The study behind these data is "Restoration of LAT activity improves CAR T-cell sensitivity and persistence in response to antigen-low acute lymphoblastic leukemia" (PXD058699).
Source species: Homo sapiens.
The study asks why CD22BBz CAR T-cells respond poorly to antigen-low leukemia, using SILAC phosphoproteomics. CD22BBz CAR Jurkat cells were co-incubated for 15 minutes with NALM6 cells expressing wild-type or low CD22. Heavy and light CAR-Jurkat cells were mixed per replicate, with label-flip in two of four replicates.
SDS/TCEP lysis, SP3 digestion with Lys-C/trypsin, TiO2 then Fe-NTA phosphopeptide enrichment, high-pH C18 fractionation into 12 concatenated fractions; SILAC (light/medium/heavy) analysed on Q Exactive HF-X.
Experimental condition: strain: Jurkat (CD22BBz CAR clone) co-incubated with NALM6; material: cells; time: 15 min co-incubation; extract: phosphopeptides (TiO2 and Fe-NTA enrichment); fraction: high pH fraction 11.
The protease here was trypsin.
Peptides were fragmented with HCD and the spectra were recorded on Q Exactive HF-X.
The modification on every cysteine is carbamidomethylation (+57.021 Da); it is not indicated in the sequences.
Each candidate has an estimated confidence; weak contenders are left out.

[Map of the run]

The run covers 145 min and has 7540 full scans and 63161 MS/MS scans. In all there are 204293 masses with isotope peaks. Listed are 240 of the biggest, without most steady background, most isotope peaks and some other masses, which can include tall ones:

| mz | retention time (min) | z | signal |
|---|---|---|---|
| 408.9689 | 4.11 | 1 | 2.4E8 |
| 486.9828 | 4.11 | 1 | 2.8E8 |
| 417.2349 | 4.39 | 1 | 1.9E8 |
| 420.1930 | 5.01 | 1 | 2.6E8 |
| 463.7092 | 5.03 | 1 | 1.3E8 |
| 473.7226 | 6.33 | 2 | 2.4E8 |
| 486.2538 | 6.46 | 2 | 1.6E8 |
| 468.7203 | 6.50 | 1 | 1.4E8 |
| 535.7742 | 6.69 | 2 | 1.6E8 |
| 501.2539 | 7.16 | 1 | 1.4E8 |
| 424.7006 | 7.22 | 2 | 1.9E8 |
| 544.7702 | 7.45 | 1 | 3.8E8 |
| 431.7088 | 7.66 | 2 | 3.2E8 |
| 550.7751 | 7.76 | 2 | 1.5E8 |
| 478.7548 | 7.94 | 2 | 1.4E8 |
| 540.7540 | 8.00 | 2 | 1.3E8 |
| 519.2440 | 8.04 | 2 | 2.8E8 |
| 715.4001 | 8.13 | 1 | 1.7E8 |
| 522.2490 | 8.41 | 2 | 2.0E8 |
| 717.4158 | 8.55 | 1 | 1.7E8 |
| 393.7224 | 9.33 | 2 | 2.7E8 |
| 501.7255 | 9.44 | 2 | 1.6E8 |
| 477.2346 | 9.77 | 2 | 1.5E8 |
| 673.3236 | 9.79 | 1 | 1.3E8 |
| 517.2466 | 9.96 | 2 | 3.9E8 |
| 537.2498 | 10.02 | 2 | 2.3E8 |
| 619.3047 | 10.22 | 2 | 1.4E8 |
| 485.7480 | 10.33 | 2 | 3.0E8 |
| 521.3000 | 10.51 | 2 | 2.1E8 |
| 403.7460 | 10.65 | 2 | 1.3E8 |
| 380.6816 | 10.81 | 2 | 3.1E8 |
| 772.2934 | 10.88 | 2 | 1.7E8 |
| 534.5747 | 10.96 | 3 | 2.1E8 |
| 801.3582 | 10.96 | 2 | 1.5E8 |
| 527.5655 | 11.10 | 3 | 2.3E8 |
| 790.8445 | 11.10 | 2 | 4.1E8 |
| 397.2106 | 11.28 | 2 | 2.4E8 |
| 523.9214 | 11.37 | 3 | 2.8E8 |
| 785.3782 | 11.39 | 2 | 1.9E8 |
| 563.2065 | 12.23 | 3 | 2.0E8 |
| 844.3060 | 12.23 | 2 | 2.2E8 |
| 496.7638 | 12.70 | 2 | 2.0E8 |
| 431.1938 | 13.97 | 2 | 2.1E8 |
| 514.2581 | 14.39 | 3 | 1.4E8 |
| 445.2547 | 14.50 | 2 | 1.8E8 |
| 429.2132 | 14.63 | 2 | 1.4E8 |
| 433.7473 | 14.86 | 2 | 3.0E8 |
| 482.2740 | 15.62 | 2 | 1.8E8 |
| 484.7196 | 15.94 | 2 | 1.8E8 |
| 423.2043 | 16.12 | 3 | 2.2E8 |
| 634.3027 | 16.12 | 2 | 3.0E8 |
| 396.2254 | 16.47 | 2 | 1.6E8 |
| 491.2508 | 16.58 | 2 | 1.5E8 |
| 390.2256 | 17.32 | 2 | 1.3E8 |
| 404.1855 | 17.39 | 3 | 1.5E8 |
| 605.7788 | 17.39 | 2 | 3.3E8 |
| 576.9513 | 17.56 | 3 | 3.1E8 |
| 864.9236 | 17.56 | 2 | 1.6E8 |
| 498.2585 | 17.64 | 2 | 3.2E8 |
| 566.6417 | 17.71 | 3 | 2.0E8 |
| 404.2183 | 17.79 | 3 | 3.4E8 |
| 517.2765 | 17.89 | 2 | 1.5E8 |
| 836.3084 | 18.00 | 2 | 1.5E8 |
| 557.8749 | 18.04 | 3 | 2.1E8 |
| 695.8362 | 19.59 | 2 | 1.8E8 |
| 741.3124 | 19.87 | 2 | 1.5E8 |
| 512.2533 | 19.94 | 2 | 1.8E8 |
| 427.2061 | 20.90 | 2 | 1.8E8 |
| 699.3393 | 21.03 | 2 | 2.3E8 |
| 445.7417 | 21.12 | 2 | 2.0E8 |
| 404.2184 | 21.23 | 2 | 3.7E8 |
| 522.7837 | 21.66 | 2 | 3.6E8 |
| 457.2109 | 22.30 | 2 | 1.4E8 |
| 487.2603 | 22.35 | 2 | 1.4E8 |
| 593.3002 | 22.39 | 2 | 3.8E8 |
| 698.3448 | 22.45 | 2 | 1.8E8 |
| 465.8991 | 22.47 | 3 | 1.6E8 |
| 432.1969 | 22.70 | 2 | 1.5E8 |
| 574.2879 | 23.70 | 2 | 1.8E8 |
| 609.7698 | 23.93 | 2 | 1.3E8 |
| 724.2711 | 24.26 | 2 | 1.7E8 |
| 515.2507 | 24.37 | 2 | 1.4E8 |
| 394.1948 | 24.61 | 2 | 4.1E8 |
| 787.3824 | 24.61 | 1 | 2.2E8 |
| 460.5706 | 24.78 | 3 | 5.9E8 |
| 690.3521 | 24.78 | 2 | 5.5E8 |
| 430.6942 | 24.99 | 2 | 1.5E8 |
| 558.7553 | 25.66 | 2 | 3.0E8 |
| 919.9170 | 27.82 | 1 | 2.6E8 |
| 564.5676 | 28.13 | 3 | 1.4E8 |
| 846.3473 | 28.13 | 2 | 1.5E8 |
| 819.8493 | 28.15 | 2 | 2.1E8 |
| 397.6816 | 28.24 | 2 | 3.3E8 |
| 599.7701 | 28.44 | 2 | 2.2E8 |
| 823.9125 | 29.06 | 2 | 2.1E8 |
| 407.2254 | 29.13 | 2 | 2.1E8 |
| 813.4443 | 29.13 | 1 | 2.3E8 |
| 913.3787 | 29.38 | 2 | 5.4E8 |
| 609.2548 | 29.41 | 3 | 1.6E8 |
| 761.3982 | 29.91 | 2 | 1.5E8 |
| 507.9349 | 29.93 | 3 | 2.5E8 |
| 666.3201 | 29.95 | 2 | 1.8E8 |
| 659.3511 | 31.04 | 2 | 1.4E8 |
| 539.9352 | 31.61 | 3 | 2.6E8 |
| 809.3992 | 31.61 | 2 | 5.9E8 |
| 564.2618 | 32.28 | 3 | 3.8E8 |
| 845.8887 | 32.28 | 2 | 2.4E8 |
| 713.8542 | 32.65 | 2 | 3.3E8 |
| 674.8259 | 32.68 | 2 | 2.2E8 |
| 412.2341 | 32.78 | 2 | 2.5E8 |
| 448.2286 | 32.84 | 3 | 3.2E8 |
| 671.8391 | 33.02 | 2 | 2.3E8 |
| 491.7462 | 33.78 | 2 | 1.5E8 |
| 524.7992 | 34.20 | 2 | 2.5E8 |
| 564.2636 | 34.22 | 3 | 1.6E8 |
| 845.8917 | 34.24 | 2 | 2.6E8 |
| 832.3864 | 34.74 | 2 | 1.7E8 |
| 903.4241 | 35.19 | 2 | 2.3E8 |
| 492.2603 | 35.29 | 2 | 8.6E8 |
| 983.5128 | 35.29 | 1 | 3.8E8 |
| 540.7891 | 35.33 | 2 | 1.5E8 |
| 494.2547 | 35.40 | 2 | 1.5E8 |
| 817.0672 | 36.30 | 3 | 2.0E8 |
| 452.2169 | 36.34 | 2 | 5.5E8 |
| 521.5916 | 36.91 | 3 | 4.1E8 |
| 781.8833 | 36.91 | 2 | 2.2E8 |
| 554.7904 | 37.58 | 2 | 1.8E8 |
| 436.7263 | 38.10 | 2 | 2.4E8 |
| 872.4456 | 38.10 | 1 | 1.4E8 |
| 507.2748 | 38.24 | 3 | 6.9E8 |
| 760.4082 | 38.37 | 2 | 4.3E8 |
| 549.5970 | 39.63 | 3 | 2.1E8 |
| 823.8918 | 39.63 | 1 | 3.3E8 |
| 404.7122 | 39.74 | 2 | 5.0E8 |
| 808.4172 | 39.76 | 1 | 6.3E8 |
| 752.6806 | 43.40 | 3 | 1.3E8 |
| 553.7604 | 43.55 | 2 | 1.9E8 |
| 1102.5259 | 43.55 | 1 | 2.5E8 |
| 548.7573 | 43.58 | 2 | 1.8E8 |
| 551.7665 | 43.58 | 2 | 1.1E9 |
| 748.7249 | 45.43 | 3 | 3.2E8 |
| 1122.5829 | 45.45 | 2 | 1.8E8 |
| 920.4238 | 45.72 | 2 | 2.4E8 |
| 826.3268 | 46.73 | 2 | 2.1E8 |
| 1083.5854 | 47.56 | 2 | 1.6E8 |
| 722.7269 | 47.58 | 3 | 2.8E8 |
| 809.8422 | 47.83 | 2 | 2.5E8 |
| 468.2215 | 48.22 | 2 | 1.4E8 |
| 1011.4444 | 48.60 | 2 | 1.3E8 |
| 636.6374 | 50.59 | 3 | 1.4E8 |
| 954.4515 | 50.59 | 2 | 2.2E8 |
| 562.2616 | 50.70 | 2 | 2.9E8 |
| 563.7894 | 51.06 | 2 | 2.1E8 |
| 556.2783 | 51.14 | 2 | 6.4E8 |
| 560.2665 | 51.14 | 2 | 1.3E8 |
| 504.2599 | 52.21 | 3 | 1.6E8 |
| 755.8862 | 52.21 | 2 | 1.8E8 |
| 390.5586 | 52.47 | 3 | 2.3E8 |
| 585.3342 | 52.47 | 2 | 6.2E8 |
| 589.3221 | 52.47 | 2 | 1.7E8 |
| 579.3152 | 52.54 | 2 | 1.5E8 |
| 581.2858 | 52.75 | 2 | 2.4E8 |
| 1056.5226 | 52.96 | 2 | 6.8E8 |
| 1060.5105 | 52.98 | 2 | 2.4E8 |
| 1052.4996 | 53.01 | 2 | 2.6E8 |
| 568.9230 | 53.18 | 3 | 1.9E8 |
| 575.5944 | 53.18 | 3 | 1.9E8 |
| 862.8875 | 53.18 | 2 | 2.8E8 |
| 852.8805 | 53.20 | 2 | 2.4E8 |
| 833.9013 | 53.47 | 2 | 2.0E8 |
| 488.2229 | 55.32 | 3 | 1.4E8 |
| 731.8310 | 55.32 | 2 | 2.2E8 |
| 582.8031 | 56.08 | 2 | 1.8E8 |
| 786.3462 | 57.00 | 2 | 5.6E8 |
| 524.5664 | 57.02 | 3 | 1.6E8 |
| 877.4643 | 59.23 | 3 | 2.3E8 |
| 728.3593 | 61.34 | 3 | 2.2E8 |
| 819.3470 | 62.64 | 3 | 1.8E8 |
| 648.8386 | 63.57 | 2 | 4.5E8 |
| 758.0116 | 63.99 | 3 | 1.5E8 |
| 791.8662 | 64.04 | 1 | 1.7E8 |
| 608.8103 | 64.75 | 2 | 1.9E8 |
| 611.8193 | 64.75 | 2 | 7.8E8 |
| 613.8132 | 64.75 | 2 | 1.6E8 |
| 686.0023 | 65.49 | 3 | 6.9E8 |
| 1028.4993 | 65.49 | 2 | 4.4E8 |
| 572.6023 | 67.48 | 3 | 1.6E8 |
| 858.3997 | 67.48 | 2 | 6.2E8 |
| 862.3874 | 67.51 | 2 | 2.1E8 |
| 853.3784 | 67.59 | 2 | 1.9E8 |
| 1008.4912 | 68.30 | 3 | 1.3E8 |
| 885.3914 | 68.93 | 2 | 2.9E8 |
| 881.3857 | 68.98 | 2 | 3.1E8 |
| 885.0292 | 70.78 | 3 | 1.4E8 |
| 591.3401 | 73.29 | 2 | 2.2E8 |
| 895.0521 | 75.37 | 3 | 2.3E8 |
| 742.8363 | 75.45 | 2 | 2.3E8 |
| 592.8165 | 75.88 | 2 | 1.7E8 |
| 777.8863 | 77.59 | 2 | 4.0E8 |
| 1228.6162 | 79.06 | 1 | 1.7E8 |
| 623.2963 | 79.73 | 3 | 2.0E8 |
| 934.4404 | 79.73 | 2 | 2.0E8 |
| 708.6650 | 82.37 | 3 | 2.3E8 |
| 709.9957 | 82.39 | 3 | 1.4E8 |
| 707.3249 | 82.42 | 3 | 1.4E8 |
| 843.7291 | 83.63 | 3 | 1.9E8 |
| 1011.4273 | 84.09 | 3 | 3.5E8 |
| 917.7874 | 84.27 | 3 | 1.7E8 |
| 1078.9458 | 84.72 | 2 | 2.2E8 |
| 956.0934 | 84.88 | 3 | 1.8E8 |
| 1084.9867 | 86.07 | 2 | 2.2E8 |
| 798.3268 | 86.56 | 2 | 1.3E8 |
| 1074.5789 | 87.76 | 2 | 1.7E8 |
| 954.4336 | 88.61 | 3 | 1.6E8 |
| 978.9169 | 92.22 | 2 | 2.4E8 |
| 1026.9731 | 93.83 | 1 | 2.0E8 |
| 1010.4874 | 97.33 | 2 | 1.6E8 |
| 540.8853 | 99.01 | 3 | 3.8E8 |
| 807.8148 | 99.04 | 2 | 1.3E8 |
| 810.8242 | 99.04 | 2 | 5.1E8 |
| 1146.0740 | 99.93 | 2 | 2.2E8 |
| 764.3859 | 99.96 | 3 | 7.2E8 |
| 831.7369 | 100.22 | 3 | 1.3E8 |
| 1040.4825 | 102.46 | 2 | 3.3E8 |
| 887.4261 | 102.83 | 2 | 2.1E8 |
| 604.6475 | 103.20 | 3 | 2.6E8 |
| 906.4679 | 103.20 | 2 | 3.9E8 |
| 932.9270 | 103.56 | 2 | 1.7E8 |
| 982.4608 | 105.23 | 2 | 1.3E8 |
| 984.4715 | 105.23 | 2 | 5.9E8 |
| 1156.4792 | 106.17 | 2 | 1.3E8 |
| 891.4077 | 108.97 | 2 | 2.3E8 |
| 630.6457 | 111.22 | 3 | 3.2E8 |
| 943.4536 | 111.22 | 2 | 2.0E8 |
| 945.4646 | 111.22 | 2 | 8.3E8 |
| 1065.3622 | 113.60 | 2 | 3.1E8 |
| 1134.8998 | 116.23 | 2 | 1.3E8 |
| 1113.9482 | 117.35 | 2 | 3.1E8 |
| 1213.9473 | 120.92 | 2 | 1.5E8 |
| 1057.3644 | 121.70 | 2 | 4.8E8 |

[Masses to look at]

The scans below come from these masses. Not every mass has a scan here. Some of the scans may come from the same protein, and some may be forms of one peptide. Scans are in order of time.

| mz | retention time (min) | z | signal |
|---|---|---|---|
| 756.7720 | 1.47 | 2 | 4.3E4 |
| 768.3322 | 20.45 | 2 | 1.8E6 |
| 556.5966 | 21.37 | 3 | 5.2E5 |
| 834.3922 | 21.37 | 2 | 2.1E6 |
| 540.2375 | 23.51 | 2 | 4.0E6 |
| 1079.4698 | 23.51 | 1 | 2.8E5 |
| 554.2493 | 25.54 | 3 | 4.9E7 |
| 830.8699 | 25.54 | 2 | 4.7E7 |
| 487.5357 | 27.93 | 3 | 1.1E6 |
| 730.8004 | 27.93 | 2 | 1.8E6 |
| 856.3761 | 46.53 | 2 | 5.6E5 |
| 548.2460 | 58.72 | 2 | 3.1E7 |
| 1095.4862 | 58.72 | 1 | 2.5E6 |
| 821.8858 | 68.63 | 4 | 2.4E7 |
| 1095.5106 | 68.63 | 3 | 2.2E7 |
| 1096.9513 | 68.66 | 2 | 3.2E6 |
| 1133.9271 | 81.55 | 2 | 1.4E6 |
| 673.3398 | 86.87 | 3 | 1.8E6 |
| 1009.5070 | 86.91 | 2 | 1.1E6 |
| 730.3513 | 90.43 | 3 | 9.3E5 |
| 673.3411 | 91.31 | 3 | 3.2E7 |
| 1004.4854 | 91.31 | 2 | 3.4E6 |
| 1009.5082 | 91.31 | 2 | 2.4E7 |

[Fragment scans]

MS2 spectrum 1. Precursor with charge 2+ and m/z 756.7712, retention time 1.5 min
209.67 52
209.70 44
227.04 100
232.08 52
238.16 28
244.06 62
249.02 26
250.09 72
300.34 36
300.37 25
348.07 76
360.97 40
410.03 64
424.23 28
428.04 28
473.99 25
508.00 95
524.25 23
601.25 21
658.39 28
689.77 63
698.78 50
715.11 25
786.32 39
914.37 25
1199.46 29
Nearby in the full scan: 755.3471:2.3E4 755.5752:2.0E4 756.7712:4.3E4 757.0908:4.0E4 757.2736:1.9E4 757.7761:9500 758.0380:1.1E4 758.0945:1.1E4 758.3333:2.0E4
First choice: QSSS[+79.9663]EQCSDGEGR[+6.0201]
Estimated confidence: low
Alternative assignments: QSS[+79.9663]SEQCSDGEGR[+6.0201] (very low); QS[+79.9663]SSEQCSDGEGR[+6.0201] (very low)
These differ only in where the modification sits.
Source protein: a variant or close relative of TBC1 domain family member 4 (TBC1D4, O60343), if the peptide is right
Interpreted peaks, taking the likeliest candidate:
| m/z | ion |
|---|---|
| 238.16 | y2 |
| 424.23 | y4 |
| 786.32 | y7 |
| 914.37 | y8 |
| 1199.46 | y11-H3PO4 |

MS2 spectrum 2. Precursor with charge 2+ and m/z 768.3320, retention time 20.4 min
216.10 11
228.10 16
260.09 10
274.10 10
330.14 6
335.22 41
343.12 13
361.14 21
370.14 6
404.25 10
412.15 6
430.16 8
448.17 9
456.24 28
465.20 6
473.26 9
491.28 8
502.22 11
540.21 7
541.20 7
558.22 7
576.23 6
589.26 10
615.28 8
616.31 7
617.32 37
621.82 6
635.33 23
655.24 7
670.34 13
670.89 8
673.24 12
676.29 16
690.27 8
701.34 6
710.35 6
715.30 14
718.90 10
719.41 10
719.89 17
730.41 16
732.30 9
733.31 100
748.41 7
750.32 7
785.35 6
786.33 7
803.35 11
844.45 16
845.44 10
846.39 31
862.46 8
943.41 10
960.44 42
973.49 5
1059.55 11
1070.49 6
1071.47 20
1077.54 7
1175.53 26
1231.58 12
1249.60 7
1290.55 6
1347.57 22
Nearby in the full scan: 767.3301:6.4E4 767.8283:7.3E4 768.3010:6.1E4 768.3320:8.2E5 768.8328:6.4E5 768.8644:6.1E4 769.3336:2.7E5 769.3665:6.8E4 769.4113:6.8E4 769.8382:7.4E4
First choice: STGDSQNLGSSS[+79.9663]PSK[+4.0251]
Estimated confidence: high
Alternative assignments: none found
Source protein: Growth arrest-specific protein 7 (GAS7, O60861)
Interpreted peaks:
| m/z | ion |
|---|---|
| 335.22 | y3 |
| 502.22 | y4 |
| 589.26 | y5 |
| 676.29 | y6 |
| 733.31 | y7 |
| 846.39 | y8 |
| 960.44 | y9 |
| 1175.53 | y11 |
| 1290.55 | y12 |
| 1347.57 | y13 |
| 361.14 | b4 |
| 448.17 | b5 |
| 576.23 | b6 |
| 690.27 | b7 |
| 803.35 | b8 |
| 404.25 | y4-H3PO4 |
| 491.28 | y5-H3PO4 |
| 635.33 | y7-H3PO4 |
| 715.30 | y7-H2O |
| 748.41 | y8-H3PO4 |
| 862.46 | y9-H3PO4 |
| 943.41 | y9-NH3 |
| 1070.49 | y10-H2O |
| 1071.47 | y10-NH3 |
| 1077.54 | y11-H3PO4 |
| 1249.60 | y13-H3PO4 |
| 228.10 | b3-H2O |
| 343.12 | b4-H2O |
| 430.16 | b5-H2O |
| 558.22 | b6-H2O |
| 673.24 | b7-NH3 |
| 785.35 | b8-H2O |
| 786.33 | b8-NH3 |
| 216.10 | int. SQ |
| 260.09 | int. GDS |
| 274.10 | int. TGD |
| 330.14 | int. SQN |

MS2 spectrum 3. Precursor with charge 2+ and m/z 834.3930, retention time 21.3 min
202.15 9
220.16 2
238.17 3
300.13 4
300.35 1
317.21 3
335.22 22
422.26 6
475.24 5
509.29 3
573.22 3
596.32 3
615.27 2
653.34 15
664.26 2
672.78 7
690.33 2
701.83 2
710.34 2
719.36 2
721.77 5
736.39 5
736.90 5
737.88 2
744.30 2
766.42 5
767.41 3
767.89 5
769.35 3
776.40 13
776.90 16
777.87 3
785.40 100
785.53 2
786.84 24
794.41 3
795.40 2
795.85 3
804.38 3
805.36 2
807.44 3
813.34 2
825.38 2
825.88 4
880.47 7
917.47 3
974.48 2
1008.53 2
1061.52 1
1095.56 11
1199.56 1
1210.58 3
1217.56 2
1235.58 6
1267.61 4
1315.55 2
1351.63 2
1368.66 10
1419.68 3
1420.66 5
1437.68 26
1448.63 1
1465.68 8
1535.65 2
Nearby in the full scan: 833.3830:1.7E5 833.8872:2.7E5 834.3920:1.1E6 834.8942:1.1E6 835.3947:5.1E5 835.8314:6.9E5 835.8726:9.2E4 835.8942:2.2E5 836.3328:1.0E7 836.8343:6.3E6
First choice: K[+4.0251]S[+79.9663]TGDSQNLGSSSPSK[+4.0251]
Estimated confidence: very high
Alternative assignments: none found
Source protein: Growth arrest-specific protein 7 (GAS7, O60861)
Interpreted peaks:
| m/z | ion |
|---|---|
| 238.17 | y2 |
| 335.22 | y3 |
| 422.26 | y4 |
| 509.29 | y5 |
| 596.32 | y6 |
| 653.34 | y7 |
| 766.42 | y8 |
| 880.47 | y9 |
| 1008.53 | y10 |
| 1095.56 | y11 |
| 1210.58 | y12 |
| 1267.61 | y13 |
| 1368.66 | y14 |
| 1535.65 | y15 |
| 300.13 | b2 |
| 573.22 | b5 |
| 220.16 | y2-H2O |
| 317.21 | y3-H2O |
| 1351.63 | y14-NH3 |
| 1437.68 | y15-H3PO4 |
| 202.15 | b2-H3PO4 |
| 475.24 | b5-H3PO4 |
| 690.33 | b7-H3PO4 |
| 804.38 | b8-H3PO4 |
| 917.47 | b9-H3PO4 |
| 974.48 | b10-H3PO4 |
| 1061.52 | b11-H3PO4 |
| 1235.58 | b13-H3PO4 |
| 1315.55 | b13-H2O |
| 1419.68 | b15-H3PO4 |
| 710.34 | b15-H3PO4^2 |
| 785.40 | p-H3PO4^2 |
| 825.38 | p-H2O^2 |
| 825.88 | p-NH3^2 |

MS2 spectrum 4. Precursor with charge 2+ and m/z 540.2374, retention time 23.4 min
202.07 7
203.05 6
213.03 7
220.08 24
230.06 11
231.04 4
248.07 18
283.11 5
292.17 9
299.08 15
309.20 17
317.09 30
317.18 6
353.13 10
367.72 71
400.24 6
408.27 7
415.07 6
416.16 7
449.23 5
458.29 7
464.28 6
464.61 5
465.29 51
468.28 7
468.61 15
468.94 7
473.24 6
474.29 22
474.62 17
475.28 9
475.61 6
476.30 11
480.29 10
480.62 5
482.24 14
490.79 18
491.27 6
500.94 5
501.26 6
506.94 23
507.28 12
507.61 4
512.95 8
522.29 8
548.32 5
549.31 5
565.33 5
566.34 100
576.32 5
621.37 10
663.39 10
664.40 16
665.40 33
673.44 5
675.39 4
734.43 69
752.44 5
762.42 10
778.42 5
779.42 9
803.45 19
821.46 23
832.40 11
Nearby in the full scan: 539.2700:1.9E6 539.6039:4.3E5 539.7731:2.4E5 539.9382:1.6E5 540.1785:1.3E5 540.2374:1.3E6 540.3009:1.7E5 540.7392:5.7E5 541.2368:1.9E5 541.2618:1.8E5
First choice: CSS[+79.9663]VTGVQR[+6.0201]
Estimated confidence: high
Alternative assignments: none found
Source protein: TBC1 domain family member 4 (TBC1D4, O60343)
Interpreted peaks:
| m/z | ion |
|---|---|
| 309.20 | y2 |
| 408.27 | y3 |
| 465.29 | y4 |
| 566.34 | y5 |
| 665.40 | y6 |
| 832.40 | y7 |
| 248.07 | b2 |
| 415.07 | b3 |
| 292.17 | y2-NH3 |
| 548.32 | y5-H2O |
| 549.31 | y5-NH3 |
| 734.43 | y7-H3PO4 |
| 367.72 | y7-H3PO4^2 |
| 821.46 | y8-H3PO4 |
| 230.06 | b2-H2O |
| 317.09 | b3-H3PO4 |
| 416.16 | b4-H3PO4 |
| 220.08 | a2 |

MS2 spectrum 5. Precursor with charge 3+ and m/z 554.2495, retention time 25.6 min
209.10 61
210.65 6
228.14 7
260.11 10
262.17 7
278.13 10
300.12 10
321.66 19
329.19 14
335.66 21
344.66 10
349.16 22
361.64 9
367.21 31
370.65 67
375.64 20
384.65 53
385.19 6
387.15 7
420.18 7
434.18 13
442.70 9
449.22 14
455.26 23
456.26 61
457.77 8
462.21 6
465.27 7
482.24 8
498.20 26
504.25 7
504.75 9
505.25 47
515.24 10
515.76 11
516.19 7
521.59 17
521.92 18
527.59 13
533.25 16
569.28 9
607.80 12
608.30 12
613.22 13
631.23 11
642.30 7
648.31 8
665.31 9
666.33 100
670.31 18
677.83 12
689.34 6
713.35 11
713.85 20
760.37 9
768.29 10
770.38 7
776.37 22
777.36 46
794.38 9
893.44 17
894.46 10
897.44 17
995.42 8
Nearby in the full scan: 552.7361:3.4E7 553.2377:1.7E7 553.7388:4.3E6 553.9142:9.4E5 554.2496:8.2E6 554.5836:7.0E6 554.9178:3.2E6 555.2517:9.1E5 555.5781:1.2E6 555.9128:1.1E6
First choice: HAS[+79.9663]APSHVQPSDSEK[+4.0251]
Estimated confidence: very high
Alternative assignments: none found
Source protein: TBC1 domain family member 4 (TBC1D4, O60343)
Interpreted peaks:
| m/z | ion |
|---|---|
| 367.21 | y3 |
| 482.24 | y4 |
| 569.28 | y5 |
| 666.33 | y6 |
| 794.38 | y7 |
| 893.44 | y8 |
| 515.76 | y9^2 |
| 607.80 | y11^2 |
| 209.10 | b2 |
| 631.23 | b6 |
| 768.29 | b7 |
| 384.65 | b7^2 |
| 434.18 | b8^2 |
| 995.42 | b9 |
| 498.20 | b9^2 |
| 262.17 | y2-H2O |
| 648.31 | y6-H2O |
| 776.37 | y7-H2O |
| 777.36 | y7-NH3 |
| 677.83 | y13-H3PO4^2 |
| 713.35 | y14-H3PO4^2 |
| 278.13 | b3-H3PO4 |
| 349.16 | b4-H3PO4 |
| 533.25 | b6-H3PO4 |
| 613.22 | b6-H2O |
| 670.31 | b7-H3PO4 |
| 335.66 | b7-H3PO4^2 |
| 375.64 | b7-H2O^2 |
| 385.19 | b8-H3PO4^2 |
| 897.44 | b9-H3PO4 |
| 449.22 | b9-H3PO4^2 |
| 642.30 | b13-H3PO4^2 |
| 521.59 | p-H3PO4^3 |
| 228.14 | int. VQ |
| 300.12 | int. PSD |
| 387.15 | int. PSDS |
| 608.30 | y11^2 iso1 |

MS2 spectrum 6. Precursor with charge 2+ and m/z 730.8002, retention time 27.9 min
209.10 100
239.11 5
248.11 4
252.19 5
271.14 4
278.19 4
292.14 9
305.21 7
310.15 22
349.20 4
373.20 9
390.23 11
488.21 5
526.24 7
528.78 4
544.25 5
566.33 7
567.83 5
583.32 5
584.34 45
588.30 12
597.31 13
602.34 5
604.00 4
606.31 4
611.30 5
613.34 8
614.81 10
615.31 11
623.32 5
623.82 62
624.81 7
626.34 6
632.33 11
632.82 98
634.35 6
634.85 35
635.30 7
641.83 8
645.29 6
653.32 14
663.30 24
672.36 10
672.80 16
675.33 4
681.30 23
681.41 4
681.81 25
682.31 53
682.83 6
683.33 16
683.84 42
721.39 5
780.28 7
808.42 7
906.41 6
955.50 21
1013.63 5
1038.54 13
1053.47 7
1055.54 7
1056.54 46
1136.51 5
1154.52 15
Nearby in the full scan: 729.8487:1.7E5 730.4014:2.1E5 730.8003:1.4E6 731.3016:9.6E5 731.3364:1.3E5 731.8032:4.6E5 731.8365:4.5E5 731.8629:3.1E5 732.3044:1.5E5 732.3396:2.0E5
First choice: AHTFSHPPS[+79.9663]S[+79.9663]TK[+4.0251]
Estimated confidence: high
Alternative assignments: AHTFSHPPS[+79.9663]ST[+79.9663]K[+4.0251] (very low); AHTFSHPPSS[+79.9663]T[+79.9663]K[+4.0251] (very low)
These differ only in where the modification sits.
Source protein: TBC1 domain family member 4 (TBC1D4, O60343)
Interpreted peaks, taking the likeliest candidate:
| m/z | ion |
|---|---|
| 252.19 | y2 |
| 780.28 | y6 |
| 209.10 | b2 |
| 310.15 | b3 |
| 544.25 | b5 |
| 488.21 | y4-H3PO4 |
| 682.31 | y6-H3PO4 |
| 906.41 | y8-H3PO4 |
| 1053.47 | y9-H3PO4 |
| 1154.52 | y10-H3PO4 |
| 292.14 | b3-H2O |
| 526.24 | b5-H2O |
| 663.30 | b6-H2O |
| 681.81 | p-H3PO4^2 |

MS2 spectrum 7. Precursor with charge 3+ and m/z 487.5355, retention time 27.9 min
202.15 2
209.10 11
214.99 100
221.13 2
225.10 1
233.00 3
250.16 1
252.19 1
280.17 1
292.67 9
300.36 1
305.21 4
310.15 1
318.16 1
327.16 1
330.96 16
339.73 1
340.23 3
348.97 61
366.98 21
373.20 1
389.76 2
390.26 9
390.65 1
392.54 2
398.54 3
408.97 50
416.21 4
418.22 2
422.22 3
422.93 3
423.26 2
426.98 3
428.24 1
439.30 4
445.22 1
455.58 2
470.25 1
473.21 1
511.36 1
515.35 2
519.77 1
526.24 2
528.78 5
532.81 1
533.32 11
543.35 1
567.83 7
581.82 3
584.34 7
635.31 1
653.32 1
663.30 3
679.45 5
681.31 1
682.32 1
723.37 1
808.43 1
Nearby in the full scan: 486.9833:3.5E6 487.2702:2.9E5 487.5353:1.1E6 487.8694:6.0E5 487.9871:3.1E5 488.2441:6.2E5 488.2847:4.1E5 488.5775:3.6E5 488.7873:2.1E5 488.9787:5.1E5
First choice: no peptide assigned

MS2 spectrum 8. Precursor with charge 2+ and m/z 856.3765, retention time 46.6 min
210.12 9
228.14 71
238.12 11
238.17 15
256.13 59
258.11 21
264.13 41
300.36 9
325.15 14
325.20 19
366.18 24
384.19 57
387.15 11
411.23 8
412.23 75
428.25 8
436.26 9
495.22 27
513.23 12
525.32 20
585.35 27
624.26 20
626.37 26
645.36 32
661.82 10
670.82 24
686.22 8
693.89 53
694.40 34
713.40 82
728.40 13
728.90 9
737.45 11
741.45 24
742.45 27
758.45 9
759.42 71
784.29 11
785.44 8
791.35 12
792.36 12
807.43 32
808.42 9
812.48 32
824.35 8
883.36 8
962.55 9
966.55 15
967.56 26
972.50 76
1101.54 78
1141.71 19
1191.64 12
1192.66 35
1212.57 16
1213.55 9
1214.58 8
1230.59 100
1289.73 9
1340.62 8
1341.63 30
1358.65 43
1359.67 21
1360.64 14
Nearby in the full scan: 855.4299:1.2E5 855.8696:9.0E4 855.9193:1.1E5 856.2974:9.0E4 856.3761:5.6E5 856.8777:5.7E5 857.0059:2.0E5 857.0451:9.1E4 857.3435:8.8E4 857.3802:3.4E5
First choice: S[+79.9663]SVQEECVSTISSSK[+4.0251]
Estimated confidence: moderate
Alternative assignments: SS[+79.9663]VQEECVSTISSSK[+4.0251] (very low)
These differ only in where the modification sits.
Source protein: tRNA methyltransferase 10 homolog C (TRMT10C, Q7L0Y3)
Interpreted peaks, taking the likeliest candidate:
| m/z | ion |
|---|---|
| 238.17 | y2 |
| 325.20 | y3 |
| 412.23 | y4 |
| 525.32 | y5 |
| 626.37 | y6 |
| 713.40 | y7 |
| 812.48 | y8 |
| 972.50 | y9 |
| 1101.54 | y10 |
| 1230.59 | y11 |
| 1358.65 | y12 |
| 1212.57 | y11-H2O |
| 1213.55 | y11-NH3 |
| 1340.62 | y12-H2O |
| 1341.63 | y12-NH3 |
| 670.82 | y12-H2O^2 |
| 256.13 | b3-H3PO4 |
| 384.19 | b4-H3PO4 |
| 513.23 | b5-H3PO4 |
| 228.14 | int. VQ |
| 258.11 | int. QE |
| 387.15 | int. QEE |

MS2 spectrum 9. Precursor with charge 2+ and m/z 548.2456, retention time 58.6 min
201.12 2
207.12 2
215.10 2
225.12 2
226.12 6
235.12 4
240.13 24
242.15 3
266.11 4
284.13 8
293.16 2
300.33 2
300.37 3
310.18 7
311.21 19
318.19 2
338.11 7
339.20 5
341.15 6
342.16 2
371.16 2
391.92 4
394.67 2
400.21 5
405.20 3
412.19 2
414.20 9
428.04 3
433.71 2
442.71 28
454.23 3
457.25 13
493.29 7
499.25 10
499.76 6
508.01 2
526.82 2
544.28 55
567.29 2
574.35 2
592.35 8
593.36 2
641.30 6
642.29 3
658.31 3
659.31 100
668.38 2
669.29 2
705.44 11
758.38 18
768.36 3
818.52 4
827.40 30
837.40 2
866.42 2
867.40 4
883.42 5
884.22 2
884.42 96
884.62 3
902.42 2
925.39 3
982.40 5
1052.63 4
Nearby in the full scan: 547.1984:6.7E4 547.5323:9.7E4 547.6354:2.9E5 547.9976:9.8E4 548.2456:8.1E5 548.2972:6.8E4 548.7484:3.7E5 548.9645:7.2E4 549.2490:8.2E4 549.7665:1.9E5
First choice: LGS[+79.9663]VDSFER[+6.0201]
Estimated confidence: very high
Alternative assignments: none found
Source protein: TBC1 domain family member 4 (TBC1D4, O60343)
Interpreted peaks:
| m/z | ion |
|---|---|
| 310.18 | y2 |
| 457.25 | y3 |
| 544.28 | y4 |
| 659.31 | y5 |
| 758.38 | y6 |
| 982.40 | y8 |
| 338.11 | b3 |
| 293.16 | y2-NH3 |
| 641.30 | y5-H2O |
| 827.40 | y7-H3PO4 |
| 414.20 | y7-H3PO4^2 |
| 884.42 | y8-H3PO4 |
| 442.71 | y8-H3PO4^2 |
| 240.13 | b3-H3PO4 |
| 339.20 | b4-H3PO4 |
| 454.23 | b5-H3PO4 |
| 215.10 | int. VD |

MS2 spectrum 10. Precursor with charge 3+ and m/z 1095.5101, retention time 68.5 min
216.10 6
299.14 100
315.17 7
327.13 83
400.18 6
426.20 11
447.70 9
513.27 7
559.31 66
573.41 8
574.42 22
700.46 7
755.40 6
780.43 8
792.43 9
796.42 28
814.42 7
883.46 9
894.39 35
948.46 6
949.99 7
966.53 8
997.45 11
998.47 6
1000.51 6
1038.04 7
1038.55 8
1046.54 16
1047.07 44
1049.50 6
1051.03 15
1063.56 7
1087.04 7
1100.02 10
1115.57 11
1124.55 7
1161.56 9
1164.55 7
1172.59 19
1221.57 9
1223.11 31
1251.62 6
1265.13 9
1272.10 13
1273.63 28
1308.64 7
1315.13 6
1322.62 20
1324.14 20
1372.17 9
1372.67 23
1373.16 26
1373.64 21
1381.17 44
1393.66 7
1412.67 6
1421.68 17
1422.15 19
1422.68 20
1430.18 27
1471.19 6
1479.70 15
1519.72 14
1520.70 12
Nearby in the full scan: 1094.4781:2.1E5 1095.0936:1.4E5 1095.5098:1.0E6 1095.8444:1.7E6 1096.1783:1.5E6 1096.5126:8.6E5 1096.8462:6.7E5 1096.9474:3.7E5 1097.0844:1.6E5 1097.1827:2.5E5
First choice: YYVNTTTNETTWER[+6.0201]PSSSPGIPAS[+79.9663]PGSHR[+6.0201]
Estimated confidence: very high
Alternative assignments: none found
Source protein: Growth arrest-specific protein 7 (GAS7, O60861)
Interpreted peaks:
| m/z | ion |
|---|---|
| 559.31 | y5 |
| 894.39 | y8 |
| 447.70 | y8^2 |
| 1161.56 | y11 |
| 1519.72 | y15 |
| 1049.50 | y19^2 |
| 1100.02 | y20^2 |
| 1164.55 | y21^2 |
| 1221.57 | y22^2 |
| 1272.10 | y23^2 |
| 1322.62 | y24^2 |
| 1373.16 | y25^2 |
| 1479.70 | y27^2 |
| 327.13 | b2 |
| 426.20 | b3 |
| 796.42 | y8-H3PO4 |
| 966.53 | y10-H3PO4 |
| 792.43 | y16-H3PO4^2 |
| 949.99 | y18-H3PO4^2 |
| 1000.51 | y19-H3PO4^2 |
| 1051.03 | y20-H3PO4^2 |
| 1115.57 | y21-H3PO4^2 |
| 1172.59 | y22-H3PO4^2 |
| 1223.11 | y23-H3PO4^2 |
| 1273.63 | y24-H3PO4^2 |
| 1324.14 | y25-H3PO4^2 |
| 1381.17 | y26-H3PO4^2 |
| 1471.19 | y27-NH3^2 |
| 299.14 | a2 |
| 216.10 | int. NT |
| 315.17 | int. VNT |

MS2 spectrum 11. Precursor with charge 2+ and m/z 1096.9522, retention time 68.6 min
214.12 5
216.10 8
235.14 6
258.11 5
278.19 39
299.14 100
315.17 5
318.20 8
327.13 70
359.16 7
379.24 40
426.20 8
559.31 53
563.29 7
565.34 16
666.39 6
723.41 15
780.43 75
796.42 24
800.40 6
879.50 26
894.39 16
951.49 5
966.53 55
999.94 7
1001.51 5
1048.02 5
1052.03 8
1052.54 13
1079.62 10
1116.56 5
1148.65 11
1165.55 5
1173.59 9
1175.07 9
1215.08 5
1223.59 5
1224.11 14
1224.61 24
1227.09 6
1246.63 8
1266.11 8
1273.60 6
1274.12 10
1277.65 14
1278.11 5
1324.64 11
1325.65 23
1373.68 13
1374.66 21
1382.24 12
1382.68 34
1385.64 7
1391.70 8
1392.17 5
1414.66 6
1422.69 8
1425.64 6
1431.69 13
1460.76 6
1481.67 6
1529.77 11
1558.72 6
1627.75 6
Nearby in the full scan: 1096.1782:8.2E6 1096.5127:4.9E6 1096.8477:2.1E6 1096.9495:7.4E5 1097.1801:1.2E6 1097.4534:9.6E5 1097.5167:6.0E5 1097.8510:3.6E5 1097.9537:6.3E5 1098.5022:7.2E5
First choice: TSSTCS[+79.9663]NES[+79.9663]LSVGGTSVTPR[+6.0201]
Estimated confidence: low
Alternative assignments: TSS[+79.9663]TCSNES[+79.9663]LSVGGTSVTPR[+6.0201] (very low); TS[+79.9663]STCSNES[+79.9663]LSVGGTSVTPR[+6.0201] (very low); TSST[+79.9663]CSNES[+79.9663]LSVGGTSVTPR[+6.0201] (very low)
These differ only in where the modification sits.
Source protein: TBC1 domain family member 4 (TBC1D4, O60343)
Interpreted peaks, taking the likeliest candidate:
| m/z | ion |
|---|---|
| 278.19 | y2 |
| 379.24 | y3 |
| 565.34 | y5 |
| 666.39 | y6 |
| 723.41 | y7 |
| 780.43 | y8 |
| 879.50 | y9 |
| 966.53 | y10 |
| 1079.62 | y11 |
| 1246.63 | y12 |
| 1148.65 | y12-H3PO4 |
| 1558.72 | y15-H3PO4 |
| 258.11 | b3-H2O |
| 359.16 | b4-H2O |
| 214.12 | int. VGG |
| 216.10 | int. GGT |
| 315.17 | int. VGGT |

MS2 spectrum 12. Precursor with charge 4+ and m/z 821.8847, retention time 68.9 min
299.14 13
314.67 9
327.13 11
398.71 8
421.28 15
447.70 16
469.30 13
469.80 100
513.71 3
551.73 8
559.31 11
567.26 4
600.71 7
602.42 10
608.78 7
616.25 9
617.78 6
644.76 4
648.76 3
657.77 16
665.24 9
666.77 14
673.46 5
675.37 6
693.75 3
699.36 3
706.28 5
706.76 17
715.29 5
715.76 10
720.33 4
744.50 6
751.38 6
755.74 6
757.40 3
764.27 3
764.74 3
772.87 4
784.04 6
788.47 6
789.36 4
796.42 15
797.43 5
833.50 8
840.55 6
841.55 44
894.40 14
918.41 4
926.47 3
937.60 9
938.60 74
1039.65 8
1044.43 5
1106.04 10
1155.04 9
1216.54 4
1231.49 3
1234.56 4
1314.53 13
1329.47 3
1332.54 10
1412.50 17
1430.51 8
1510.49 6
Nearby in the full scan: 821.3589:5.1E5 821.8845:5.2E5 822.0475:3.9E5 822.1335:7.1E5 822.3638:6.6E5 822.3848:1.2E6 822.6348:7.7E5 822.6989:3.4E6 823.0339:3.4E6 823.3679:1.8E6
Same neutral mass as scan 10, in a different charge state and at about the same time. Recurring here: that scan's b2, y5, y8 and y8^2.
First choice: YYVNTTTNETTWER[+6.0201]PSSSPGIPAS[+79.9663]PGSHR[+6.0201]
Estimated confidence: low
Alternative assignments: none found
Source protein: Growth arrest-specific protein 7 (GAS7, O60861), if the peptide is right
Interpreted peaks:
| m/z | ion |
|---|---|
| 559.31 | y5 |
| 894.40 | y8 |
| 447.70 | y8^2 |
| 327.13 | b2 |
| 314.67 | y6-H3PO4^2 |
| 699.36 | y7-H3PO4 |
| 796.42 | y8-H3PO4 |
| 398.71 | y8-H3PO4^2 |
| 299.14 | a2 |

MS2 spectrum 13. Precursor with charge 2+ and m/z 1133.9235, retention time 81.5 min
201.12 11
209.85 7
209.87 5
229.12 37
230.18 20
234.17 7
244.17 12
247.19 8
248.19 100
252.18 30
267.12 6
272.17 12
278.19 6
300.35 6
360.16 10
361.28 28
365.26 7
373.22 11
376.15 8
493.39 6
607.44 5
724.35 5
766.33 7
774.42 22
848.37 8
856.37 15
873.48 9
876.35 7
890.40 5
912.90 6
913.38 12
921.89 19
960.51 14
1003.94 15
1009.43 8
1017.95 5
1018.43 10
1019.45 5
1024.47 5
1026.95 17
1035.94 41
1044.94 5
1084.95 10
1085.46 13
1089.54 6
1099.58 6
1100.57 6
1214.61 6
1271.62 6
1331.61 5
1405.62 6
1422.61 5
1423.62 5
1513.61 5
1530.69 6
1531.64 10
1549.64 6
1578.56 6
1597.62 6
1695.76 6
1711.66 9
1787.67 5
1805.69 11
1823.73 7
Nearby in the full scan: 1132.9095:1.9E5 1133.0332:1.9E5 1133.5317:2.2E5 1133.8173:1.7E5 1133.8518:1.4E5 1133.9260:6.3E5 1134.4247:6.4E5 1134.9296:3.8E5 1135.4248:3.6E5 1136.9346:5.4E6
First choice: T[+79.9663]SSTCS[+79.9663]NES[+79.9663]LSVGGTSVTPR
Estimated confidence: very low
Alternative assignments: T[+79.9663]S[+79.9663]STCSNES[+79.9663]LSVGGTSVTPR (very low); T[+79.9663]SS[+79.9663]TCSNES[+79.9663]LSVGGTSVTPR (very low); TS[+79.9663]STCS[+79.9663]NES[+79.9663]LSVGGTSVTPR (very low)
These differ only in where the modification sits.
Source protein: TBC1 domain family member 4 (TBC1D4, O60343), if the peptide is right
Interpreted peaks, taking the likeliest candidate:
| m/z | ion |
|---|---|
| 272.17 | y2 |
| 373.22 | y3 |
| 774.42 | y8 |
| 873.48 | y9 |
| 960.51 | y10 |
| 1084.95 | p-H3PO4^2 |

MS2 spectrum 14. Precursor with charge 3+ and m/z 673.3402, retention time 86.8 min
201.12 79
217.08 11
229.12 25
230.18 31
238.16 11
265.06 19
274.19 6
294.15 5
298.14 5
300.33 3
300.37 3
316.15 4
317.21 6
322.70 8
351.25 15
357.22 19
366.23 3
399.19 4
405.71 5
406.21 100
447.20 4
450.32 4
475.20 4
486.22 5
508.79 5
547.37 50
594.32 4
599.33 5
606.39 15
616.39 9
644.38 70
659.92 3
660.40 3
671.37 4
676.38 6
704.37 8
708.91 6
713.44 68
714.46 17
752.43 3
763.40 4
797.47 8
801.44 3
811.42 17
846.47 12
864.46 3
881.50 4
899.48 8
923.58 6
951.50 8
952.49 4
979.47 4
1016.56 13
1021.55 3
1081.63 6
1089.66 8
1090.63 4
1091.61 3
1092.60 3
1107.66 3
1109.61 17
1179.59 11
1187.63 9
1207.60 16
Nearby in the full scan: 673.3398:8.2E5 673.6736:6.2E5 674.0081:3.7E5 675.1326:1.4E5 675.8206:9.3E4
First choice: DLSTSPK[+4.0251]PS[+79.9663]PIPS[+79.9663]PVLGR[+6.0201]
Estimated confidence: high
Alternative assignments: DLSTS[+79.9663]PK[+4.0251]PSPIPS[+79.9663]PVLGR[+6.0201] (very low)
These differ only in where the modification sits.
Source protein: EH domain-binding protein 1 (EHBP1, Q8NDI1)
Interpreted peaks, taking the likeliest candidate:
| m/z | ion |
|---|---|
| 238.16 | y2 |
| 351.25 | y3 |
| 450.32 | y4 |
| 547.37 | y5 |
| 274.19 | y5^2 |
| 811.42 | y7 |
| 406.21 | y7^2 |
| 1021.55 | y9 |
| 229.12 | b2 |
| 316.15 | b3 |
| 1207.60 | b11 |
| 616.39 | y6-H3PO4 |
| 713.44 | y7-H3PO4 |
| 357.22 | y7-H3PO4^2 |
| 923.58 | y9-H3PO4 |
| 1187.63 | y11-H3PO4 |
| 594.32 | y11-H3PO4^2 |
| 708.91 | y13-H3PO4^2 |
| 752.43 | y14-H3PO4^2 |
| 846.47 | y16-H3PO4^2 |
| 298.14 | b3-H2O |
| 399.19 | b4-H2O |
| 486.22 | b5-H2O |
| 899.48 | b9-H3PO4 |
| 1109.61 | b11-H3PO4 |
| 201.12 | a2 |
| 1179.59 | a11 |
| 230.18 | int. PK[+4.0251] |
| 265.06 | int. PS[+79.9663] |
| 317.21 | int. SPK[+4.0251] |
| 475.20 | int. PS[+79.9663]PI |
| 704.37 | int. PK[+4.0251]PS[+79.9663]PI |

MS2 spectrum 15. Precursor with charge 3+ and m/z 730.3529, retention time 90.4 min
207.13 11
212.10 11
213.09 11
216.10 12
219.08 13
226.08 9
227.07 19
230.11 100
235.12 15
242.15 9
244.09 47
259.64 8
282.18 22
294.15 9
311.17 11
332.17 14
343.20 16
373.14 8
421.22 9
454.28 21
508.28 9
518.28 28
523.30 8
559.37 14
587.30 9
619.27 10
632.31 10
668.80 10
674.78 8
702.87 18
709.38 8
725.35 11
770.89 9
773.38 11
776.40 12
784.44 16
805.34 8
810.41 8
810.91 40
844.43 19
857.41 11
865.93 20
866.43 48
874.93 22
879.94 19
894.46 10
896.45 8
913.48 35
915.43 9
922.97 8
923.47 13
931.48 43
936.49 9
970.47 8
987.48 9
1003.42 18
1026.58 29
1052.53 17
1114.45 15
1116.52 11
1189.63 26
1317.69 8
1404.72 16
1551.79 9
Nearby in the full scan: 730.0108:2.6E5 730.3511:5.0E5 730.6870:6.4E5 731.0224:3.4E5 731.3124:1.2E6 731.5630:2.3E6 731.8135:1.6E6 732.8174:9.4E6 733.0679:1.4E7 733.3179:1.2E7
First choice: TQLQS[+79.9663]FSQYIENR[+6.0201]PEMK[+4.0251]
Estimated confidence: very high
Alternative assignments: none found
Source protein: EH domain-binding protein 1 (EHBP1, Q8NDI1)
Interpreted peaks:
| m/z | ion |
|---|---|
| 282.18 | y2 |
| 508.28 | y4 |
| 784.44 | y6 |
| 913.48 | y7 |
| 1189.63 | y9 |
| 1317.69 | y10 |
| 1404.72 | y11 |
| 702.87 | y11^2 |
| 1551.79 | y12 |
| 776.40 | y12^2 |
| 230.11 | b2 |
| 343.20 | b3 |
| 896.45 | y7-NH3 |
| 810.91 | y13-H3PO4^2 |
| 874.93 | y14-H3PO4^2 |
| 931.48 | y15-H3PO4^2 |
| 212.10 | b2-H2O |
| 213.09 | b2-NH3 |
| 216.10 | int. SQ |
| 226.08 | int. EN-H2O |
| 242.15 | int. QL |
| 244.09 | int. EN |

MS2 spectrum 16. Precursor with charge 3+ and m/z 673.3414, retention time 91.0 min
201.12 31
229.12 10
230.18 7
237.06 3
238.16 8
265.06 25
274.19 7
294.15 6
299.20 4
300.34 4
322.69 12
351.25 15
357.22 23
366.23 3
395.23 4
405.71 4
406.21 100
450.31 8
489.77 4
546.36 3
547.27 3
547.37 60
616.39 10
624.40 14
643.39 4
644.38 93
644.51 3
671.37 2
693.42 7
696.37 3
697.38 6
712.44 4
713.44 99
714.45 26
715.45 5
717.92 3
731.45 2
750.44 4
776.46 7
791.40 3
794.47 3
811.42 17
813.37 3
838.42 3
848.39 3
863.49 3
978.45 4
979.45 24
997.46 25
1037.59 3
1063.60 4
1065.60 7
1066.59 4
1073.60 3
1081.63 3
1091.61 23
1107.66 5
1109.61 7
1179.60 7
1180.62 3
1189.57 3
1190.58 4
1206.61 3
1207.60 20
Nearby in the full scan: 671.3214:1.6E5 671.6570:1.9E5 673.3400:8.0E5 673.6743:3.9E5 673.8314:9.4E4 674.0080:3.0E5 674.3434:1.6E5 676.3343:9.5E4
Same precursor as scan 14, but 4 min later. A modification may sit on another residue here, which would move the fragments between the two sites. Recurring here: scan 14's b11, y2, y3, y4, y5, y5^2, y7 and y7^2.
First choice: DLS[+79.9663]TSPK[+4.0251]PSPIPS[+79.9663]PVLGR[+6.0201]
Estimated confidence: low
Alternative assignments: DLST[+79.9663]SPK[+4.0251]PSPIPS[+79.9663]PVLGR[+6.0201] (very low); DLSTS[+79.9663]PK[+4.0251]PSPIPS[+79.9663]PVLGR[+6.0201] (very low)
These differ only in where the modification sits.
Source protein: EH domain-binding protein 1 (EHBP1, Q8NDI1)
Interpreted peaks, taking the likeliest candidate:
| m/z | ion |
|---|---|
| 238.16 | y2 |
| 351.25 | y3 |
| 450.31 | y4 |
| 547.37 | y5 |
| 274.19 | y5^2 |
| 811.42 | y7 |
| 406.21 | y7^2 |
| 717.92 | y13^2 |
| 229.12 | b2 |
| 813.37 | b7 |
| 997.46 | b9 |
| 1207.60 | b11 |
| 616.39 | y6-H3PO4 |
| 713.44 | y7-H3PO4 |
| 357.22 | y7-H3PO4^2 |
| 1107.66 | y11-H3PO4 |
| 712.44 | y14-H3PO4^2 |
| 979.45 | b9-H2O |
| 1109.61 | b11-H3PO4 |
| 1190.58 | b11-NH3 |
| 201.12 | a2 |
| 1179.60 | a11 |
| 230.18 | int. PK[+4.0251] |
| 237.06 | int. PS[+79.9663]-CO |
| 265.06 | int. PS[+79.9663] |
| 395.23 | int. PSPI |
| 624.40 | int. PK[+4.0251]PSPI |

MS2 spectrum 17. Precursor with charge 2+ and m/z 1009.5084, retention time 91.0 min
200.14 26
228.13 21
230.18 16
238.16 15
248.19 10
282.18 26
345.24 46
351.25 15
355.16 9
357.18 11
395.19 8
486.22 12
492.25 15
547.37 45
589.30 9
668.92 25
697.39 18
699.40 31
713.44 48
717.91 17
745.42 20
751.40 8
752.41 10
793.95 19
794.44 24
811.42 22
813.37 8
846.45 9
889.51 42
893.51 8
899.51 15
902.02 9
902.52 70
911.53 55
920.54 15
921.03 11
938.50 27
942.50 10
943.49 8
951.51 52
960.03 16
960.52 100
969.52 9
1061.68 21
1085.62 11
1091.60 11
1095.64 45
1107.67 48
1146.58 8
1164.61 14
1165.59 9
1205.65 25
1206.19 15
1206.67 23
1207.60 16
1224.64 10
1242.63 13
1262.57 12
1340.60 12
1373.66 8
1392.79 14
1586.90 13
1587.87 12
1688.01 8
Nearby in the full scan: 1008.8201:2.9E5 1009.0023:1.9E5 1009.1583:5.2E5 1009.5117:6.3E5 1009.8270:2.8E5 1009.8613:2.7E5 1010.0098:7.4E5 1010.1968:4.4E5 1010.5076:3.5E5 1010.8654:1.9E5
The same neutral mass as scan 14, at another charge, but 4 min later. A modification may sit on another residue here, which would move the fragments between the two sites. Shared peaks include that scan's b11, y2, y3, y5 and y7.
First choice: DLSTS[+79.9663]PK[+4.0251]PSPIPS[+79.9663]PVLGR[+6.0201]
Estimated confidence: low
Alternative assignments: DLS[+79.9663]TSPK[+4.0251]PSPIPS[+79.9663]PVLGR[+6.0201] (very low); DLST[+79.9663]SPK[+4.0251]PSPIPS[+79.9663]PVLGR[+6.0201] (very low)
These differ only in where the modification sits.
Source protein: EH domain-binding protein 1 (EHBP1, Q8NDI1)
Interpreted peaks, taking the likeliest candidate:
| m/z | ion |
|---|---|
| 238.16 | y2 |
| 351.25 | y3 |
| 547.37 | y5 |
| 811.42 | y7 |
| 1205.65 | y11 |
| 717.91 | y13^2 |
| 813.37 | b7 |
| 1207.60 | b11 |
| 713.44 | y7-H3PO4 |
| 1107.67 | y11-H3PO4 |
| 668.92 | y13-H3PO4^2 |
| 943.49 | y17-NH3^2 |
| 486.22 | b5-H3PO4 |
| 1206.67 | b12-H3PO4 |
| 1373.66 | b13-H3PO4 |
| 960.52 | p-H3PO4^2 |

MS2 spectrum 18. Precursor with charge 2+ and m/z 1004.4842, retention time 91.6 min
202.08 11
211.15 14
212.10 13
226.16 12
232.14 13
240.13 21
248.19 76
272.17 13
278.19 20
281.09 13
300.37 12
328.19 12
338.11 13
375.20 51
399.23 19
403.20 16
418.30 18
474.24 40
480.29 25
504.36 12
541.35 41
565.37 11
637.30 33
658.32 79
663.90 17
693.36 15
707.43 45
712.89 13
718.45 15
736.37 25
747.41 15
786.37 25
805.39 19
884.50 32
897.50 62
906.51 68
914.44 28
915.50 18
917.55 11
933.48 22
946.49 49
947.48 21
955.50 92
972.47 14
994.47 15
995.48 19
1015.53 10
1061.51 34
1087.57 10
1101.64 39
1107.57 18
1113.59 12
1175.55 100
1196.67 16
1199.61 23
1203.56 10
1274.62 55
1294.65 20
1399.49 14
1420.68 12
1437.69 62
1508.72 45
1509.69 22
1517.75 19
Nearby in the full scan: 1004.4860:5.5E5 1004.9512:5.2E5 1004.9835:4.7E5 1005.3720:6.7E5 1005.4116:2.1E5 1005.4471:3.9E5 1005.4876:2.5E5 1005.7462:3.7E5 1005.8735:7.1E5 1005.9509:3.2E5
First choice: DLSTS[+79.9663]PKPSPIPS[+79.9663]PVLGR
Estimated confidence: low
Alternative assignments: DLS[+79.9663]TSPKPSPIPS[+79.9663]PVLGR (very low); DLST[+79.9663]SPKPSPIPS[+79.9663]PVLGR (very low)
These differ only in where the modification sits.
Source protein: EH domain-binding protein 1 (EHBP1, Q8NDI1)
Interpreted peaks, taking the likeliest candidate:
| m/z | ion |
|---|---|
| 232.14 | y2 |
| 541.35 | y5 |
| 805.39 | y7 |
| 1015.53 | y9 |
| 1199.61 | y11 |
| 712.89 | y13^2 |
| 1203.56 | b11 |
| 707.43 | y7-H3PO4 |
| 917.55 | y9-H3PO4 |
| 1101.64 | y11-H3PO4 |
| 663.90 | y13-H3PO4^2 |
| 747.41 | y14-H3PO4^2 |
| 955.50 | p-H3PO4^2 |
| 995.48 | p-H2O^2 |

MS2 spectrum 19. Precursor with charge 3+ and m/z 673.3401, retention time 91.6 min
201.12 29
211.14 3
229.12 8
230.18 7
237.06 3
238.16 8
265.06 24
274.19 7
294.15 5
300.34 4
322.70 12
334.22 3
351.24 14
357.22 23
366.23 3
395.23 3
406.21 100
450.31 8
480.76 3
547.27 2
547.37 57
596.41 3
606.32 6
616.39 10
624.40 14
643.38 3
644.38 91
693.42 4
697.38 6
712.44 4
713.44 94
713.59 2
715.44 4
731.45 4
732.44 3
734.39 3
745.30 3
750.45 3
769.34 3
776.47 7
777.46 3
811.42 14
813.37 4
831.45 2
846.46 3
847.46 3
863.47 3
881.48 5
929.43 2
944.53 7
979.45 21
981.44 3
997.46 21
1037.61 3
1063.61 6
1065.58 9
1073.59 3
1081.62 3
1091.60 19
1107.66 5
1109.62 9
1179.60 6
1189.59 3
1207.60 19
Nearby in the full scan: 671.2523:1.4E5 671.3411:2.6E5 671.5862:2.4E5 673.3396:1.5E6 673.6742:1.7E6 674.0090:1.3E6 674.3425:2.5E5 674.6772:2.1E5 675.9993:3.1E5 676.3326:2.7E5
Same precursor as scan 14, but 5 min later. A modification may sit on another residue here, which would move the fragments between the two sites. The peaks in common include that scan's b11, y2, y3, y4, y5, y5^2, y7 and y7^2.
First choice: DLS[+79.9663]TSPK[+4.0251]PSPIPS[+79.9663]PVLGR[+6.0201]
Estimated confidence: low
Alternative assignments: DLST[+79.9663]SPK[+4.0251]PSPIPS[+79.9663]PVLGR[+6.0201] (very low); DLSTS[+79.9663]PK[+4.0251]PSPIPS[+79.9663]PVLGR[+6.0201] (very low)
These differ only in where the modification sits.
Source protein: EH domain-binding protein 1 (EHBP1, Q8NDI1)
Interpreted peaks, taking the likeliest candidate:
| m/z | ion |
|---|---|
| 238.16 | y2 |
| 351.24 | y3 |
| 450.31 | y4 |
| 547.37 | y5 |
| 274.19 | y5^2 |
| 811.42 | y7 |
| 406.21 | y7^2 |
| 229.12 | b2 |
| 813.37 | b7 |
| 997.46 | b9 |
| 1207.60 | b11 |
| 334.22 | y3-NH3 |
| 616.39 | y6-H3PO4 |
| 713.44 | y7-H3PO4 |
| 357.22 | y7-H3PO4^2 |
| 1107.66 | y11-H3PO4 |
| 712.44 | y14-H3PO4^2 |
| 846.46 | y16-H3PO4^2 |
| 979.45 | b9-H2O |
| 1109.62 | b11-H3PO4 |
| 1189.59 | b11-H2O |
| 201.12 | a2 |
| 1179.60 | a11 |
| 211.14 | int. PI |
| 230.18 | int. PK[+4.0251] |
| 237.06 | int. PS[+79.9663]-CO |
| 265.06 | int. PS[+79.9663] |
| 395.23 | int. PSPI |
| 624.40 | int. PK[+4.0251]PSPI |

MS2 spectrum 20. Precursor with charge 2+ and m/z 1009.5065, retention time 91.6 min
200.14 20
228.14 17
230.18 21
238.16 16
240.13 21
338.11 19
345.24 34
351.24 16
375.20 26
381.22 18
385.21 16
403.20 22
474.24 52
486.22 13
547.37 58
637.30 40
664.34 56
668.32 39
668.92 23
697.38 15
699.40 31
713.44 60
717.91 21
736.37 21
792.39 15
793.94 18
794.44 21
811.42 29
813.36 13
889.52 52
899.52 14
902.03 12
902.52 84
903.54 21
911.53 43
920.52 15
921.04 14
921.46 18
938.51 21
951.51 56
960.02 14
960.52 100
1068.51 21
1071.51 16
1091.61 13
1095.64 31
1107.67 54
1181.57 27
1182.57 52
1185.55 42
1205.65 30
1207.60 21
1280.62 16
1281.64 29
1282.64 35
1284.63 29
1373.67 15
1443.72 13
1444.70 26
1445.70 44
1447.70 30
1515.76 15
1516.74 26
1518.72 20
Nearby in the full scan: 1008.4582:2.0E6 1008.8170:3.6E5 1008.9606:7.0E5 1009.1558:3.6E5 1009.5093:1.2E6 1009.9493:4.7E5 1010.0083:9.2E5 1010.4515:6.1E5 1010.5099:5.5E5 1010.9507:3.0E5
Same neutral mass as scan 14, at another charge, but 5 min later. A modification may sit on another residue here, which would move the fragments between the two sites. The peaks in common include scan 14's b11, y2, y3, y5 and y7.
First choice: DLSTS[+79.9663]PK[+4.0251]PSPIPS[+79.9663]PVLGR[+6.0201]
Estimated confidence: low
Alternative assignments: DLS[+79.9663]TSPK[+4.0251]PSPIPS[+79.9663]PVLGR[+6.0201] (very low); DLST[+79.9663]SPK[+4.0251]PSPIPS[+79.9663]PVLGR[+6.0201] (very low)
These differ only in where the modification sits.
Source protein: EH domain-binding protein 1 (EHBP1, Q8NDI1)
Interpreted peaks, taking the likeliest candidate:
| m/z | ion |
|---|---|
| 238.16 | y2 |
| 351.24 | y3 |
| 547.37 | y5 |
| 811.42 | y7 |
| 1205.65 | y11 |
| 717.91 | y13^2 |
| 813.36 | b7 |
| 1207.60 | b11 |
| 713.44 | y7-H3PO4 |
| 1107.67 | y11-H3PO4 |
| 668.92 | y13-H3PO4^2 |
| 486.22 | b5-H3PO4 |
| 1373.67 | b13-H3PO4 |
| 960.52 | p-H3PO4^2 |

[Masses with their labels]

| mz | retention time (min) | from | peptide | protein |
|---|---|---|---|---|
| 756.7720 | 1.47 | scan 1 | QSSS[+79.9663]EQCSDGEGR[+6.0201] (only a guess) | a variant or close relative of TBC1D4, if the peptide is right |
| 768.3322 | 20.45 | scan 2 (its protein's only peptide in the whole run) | STGDSQNLGSSS[+79.9663]PSK[+4.0251] | GAS7 (rests on one peptide) |
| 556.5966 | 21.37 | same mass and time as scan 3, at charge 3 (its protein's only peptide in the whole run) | K[+4.0251]S[+79.9663]TGDSQNLGSSSPSK[+4.0251] | GAS7 (rests on one peptide) |
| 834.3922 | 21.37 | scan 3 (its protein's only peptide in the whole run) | K[+4.0251]S[+79.9663]TGDSQNLGSSSPSK[+4.0251] | GAS7 (rests on one peptide) |
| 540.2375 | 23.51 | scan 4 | CSS[+79.9663]VTGVQR[+6.0201] | TBC1D4 |
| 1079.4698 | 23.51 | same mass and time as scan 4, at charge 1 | CSS[+79.9663]VTGVQR[+6.0201] | TBC1D4 |
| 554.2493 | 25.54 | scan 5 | HAS[+79.9663]APSHVQPSDSEK[+4.0251] | TBC1D4 |
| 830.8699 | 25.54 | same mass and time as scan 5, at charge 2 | HAS[+79.9663]APSHVQPSDSEK[+4.0251] | TBC1D4 |
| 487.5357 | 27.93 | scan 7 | unlabelled | - |
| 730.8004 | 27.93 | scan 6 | AHTFSHPPS[+79.9663]S[+79.9663]TK[+4.0251] (site uncertain) | TBC1D4 |
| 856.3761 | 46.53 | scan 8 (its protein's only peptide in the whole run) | S[+79.9663]SVQEECVSTISSSK[+4.0251] (site uncertain) | TRMT10C (rests on one peptide) |
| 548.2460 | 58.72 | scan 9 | LGS[+79.9663]VDSFER[+6.0201] | TBC1D4 |
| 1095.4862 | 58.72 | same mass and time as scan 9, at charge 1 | LGS[+79.9663]VDSFER[+6.0201] | TBC1D4 |
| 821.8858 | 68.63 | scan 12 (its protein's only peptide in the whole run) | YYVNTTTNETTWER[+6.0201]PSSSPGIPAS[+79.9663]PGSHR[+6.0201] (uncertain) | GAS7, if the peptide is right (rests on one peptide) |
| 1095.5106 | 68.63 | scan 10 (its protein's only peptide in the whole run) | YYVNTTTNETTWER[+6.0201]PSSSPGIPAS[+79.9663]PGSHR[+6.0201] | GAS7 (rests on one peptide) |
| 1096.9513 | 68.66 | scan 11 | TSSTCS[+79.9663]NES[+79.9663]LSVGGTSVTPR[+6.0201] (site uncertain) | TBC1D4 |
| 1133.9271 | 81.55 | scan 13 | T[+79.9663]SSTCS[+79.9663]NES[+79.9663]LSVGGTSVTPR (only a guess) | TBC1D4, if the peptide is right |
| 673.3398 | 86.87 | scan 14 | DLSTSPK[+4.0251]PS[+79.9663]PIPS[+79.9663]PVLGR[+6.0201] (site uncertain) | EHBP1 |
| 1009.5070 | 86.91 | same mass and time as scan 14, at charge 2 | DLSTSPK[+4.0251]PS[+79.9663]PIPS[+79.9663]PVLGR[+6.0201] (site uncertain) | EHBP1 |
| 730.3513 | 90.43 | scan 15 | TQLQS[+79.9663]FSQYIENR[+6.0201]PEMK[+4.0251] | EHBP1 |
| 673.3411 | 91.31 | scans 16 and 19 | DLS[+79.9663]TSPK[+4.0251]PSPIPS[+79.9663]PVLGR[+6.0201] (site uncertain) | EHBP1 |
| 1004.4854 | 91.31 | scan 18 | DLSTS[+79.9663]PKPSPIPS[+79.9663]PVLGR (site uncertain) | EHBP1 |
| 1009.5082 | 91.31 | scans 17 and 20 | DLSTS[+79.9663]PK[+4.0251]PSPIPS[+79.9663]PVLGR[+6.0201] (site uncertain) | EHBP1 |

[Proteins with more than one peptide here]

- Scans 2, 3 and 10: 3 peptides of Growth arrest-specific protein 7 (GAS7, O60861). These scans cover residues 94-122 and 151-166 of its 476 residues. Scan 12 may belong here too.
- Scans 4, 5, 6, 9 and 11: 5 peptides of TBC1 domain family member 4 (TBC1D4, O60343). These scans cover residues 316-324, 339-353, 586-594, 640-651 and 749-768 of its 1298 residues. Scans 1 and 13 may belong here too.
- Scans 14, 15, 16, 17, 18, 19 and 20: 2 peptides of EH domain-binding protein 1 (EHBP1, Q8NDI1). These scans cover residues 424-441 and 1015-1031 of its 1231 residues.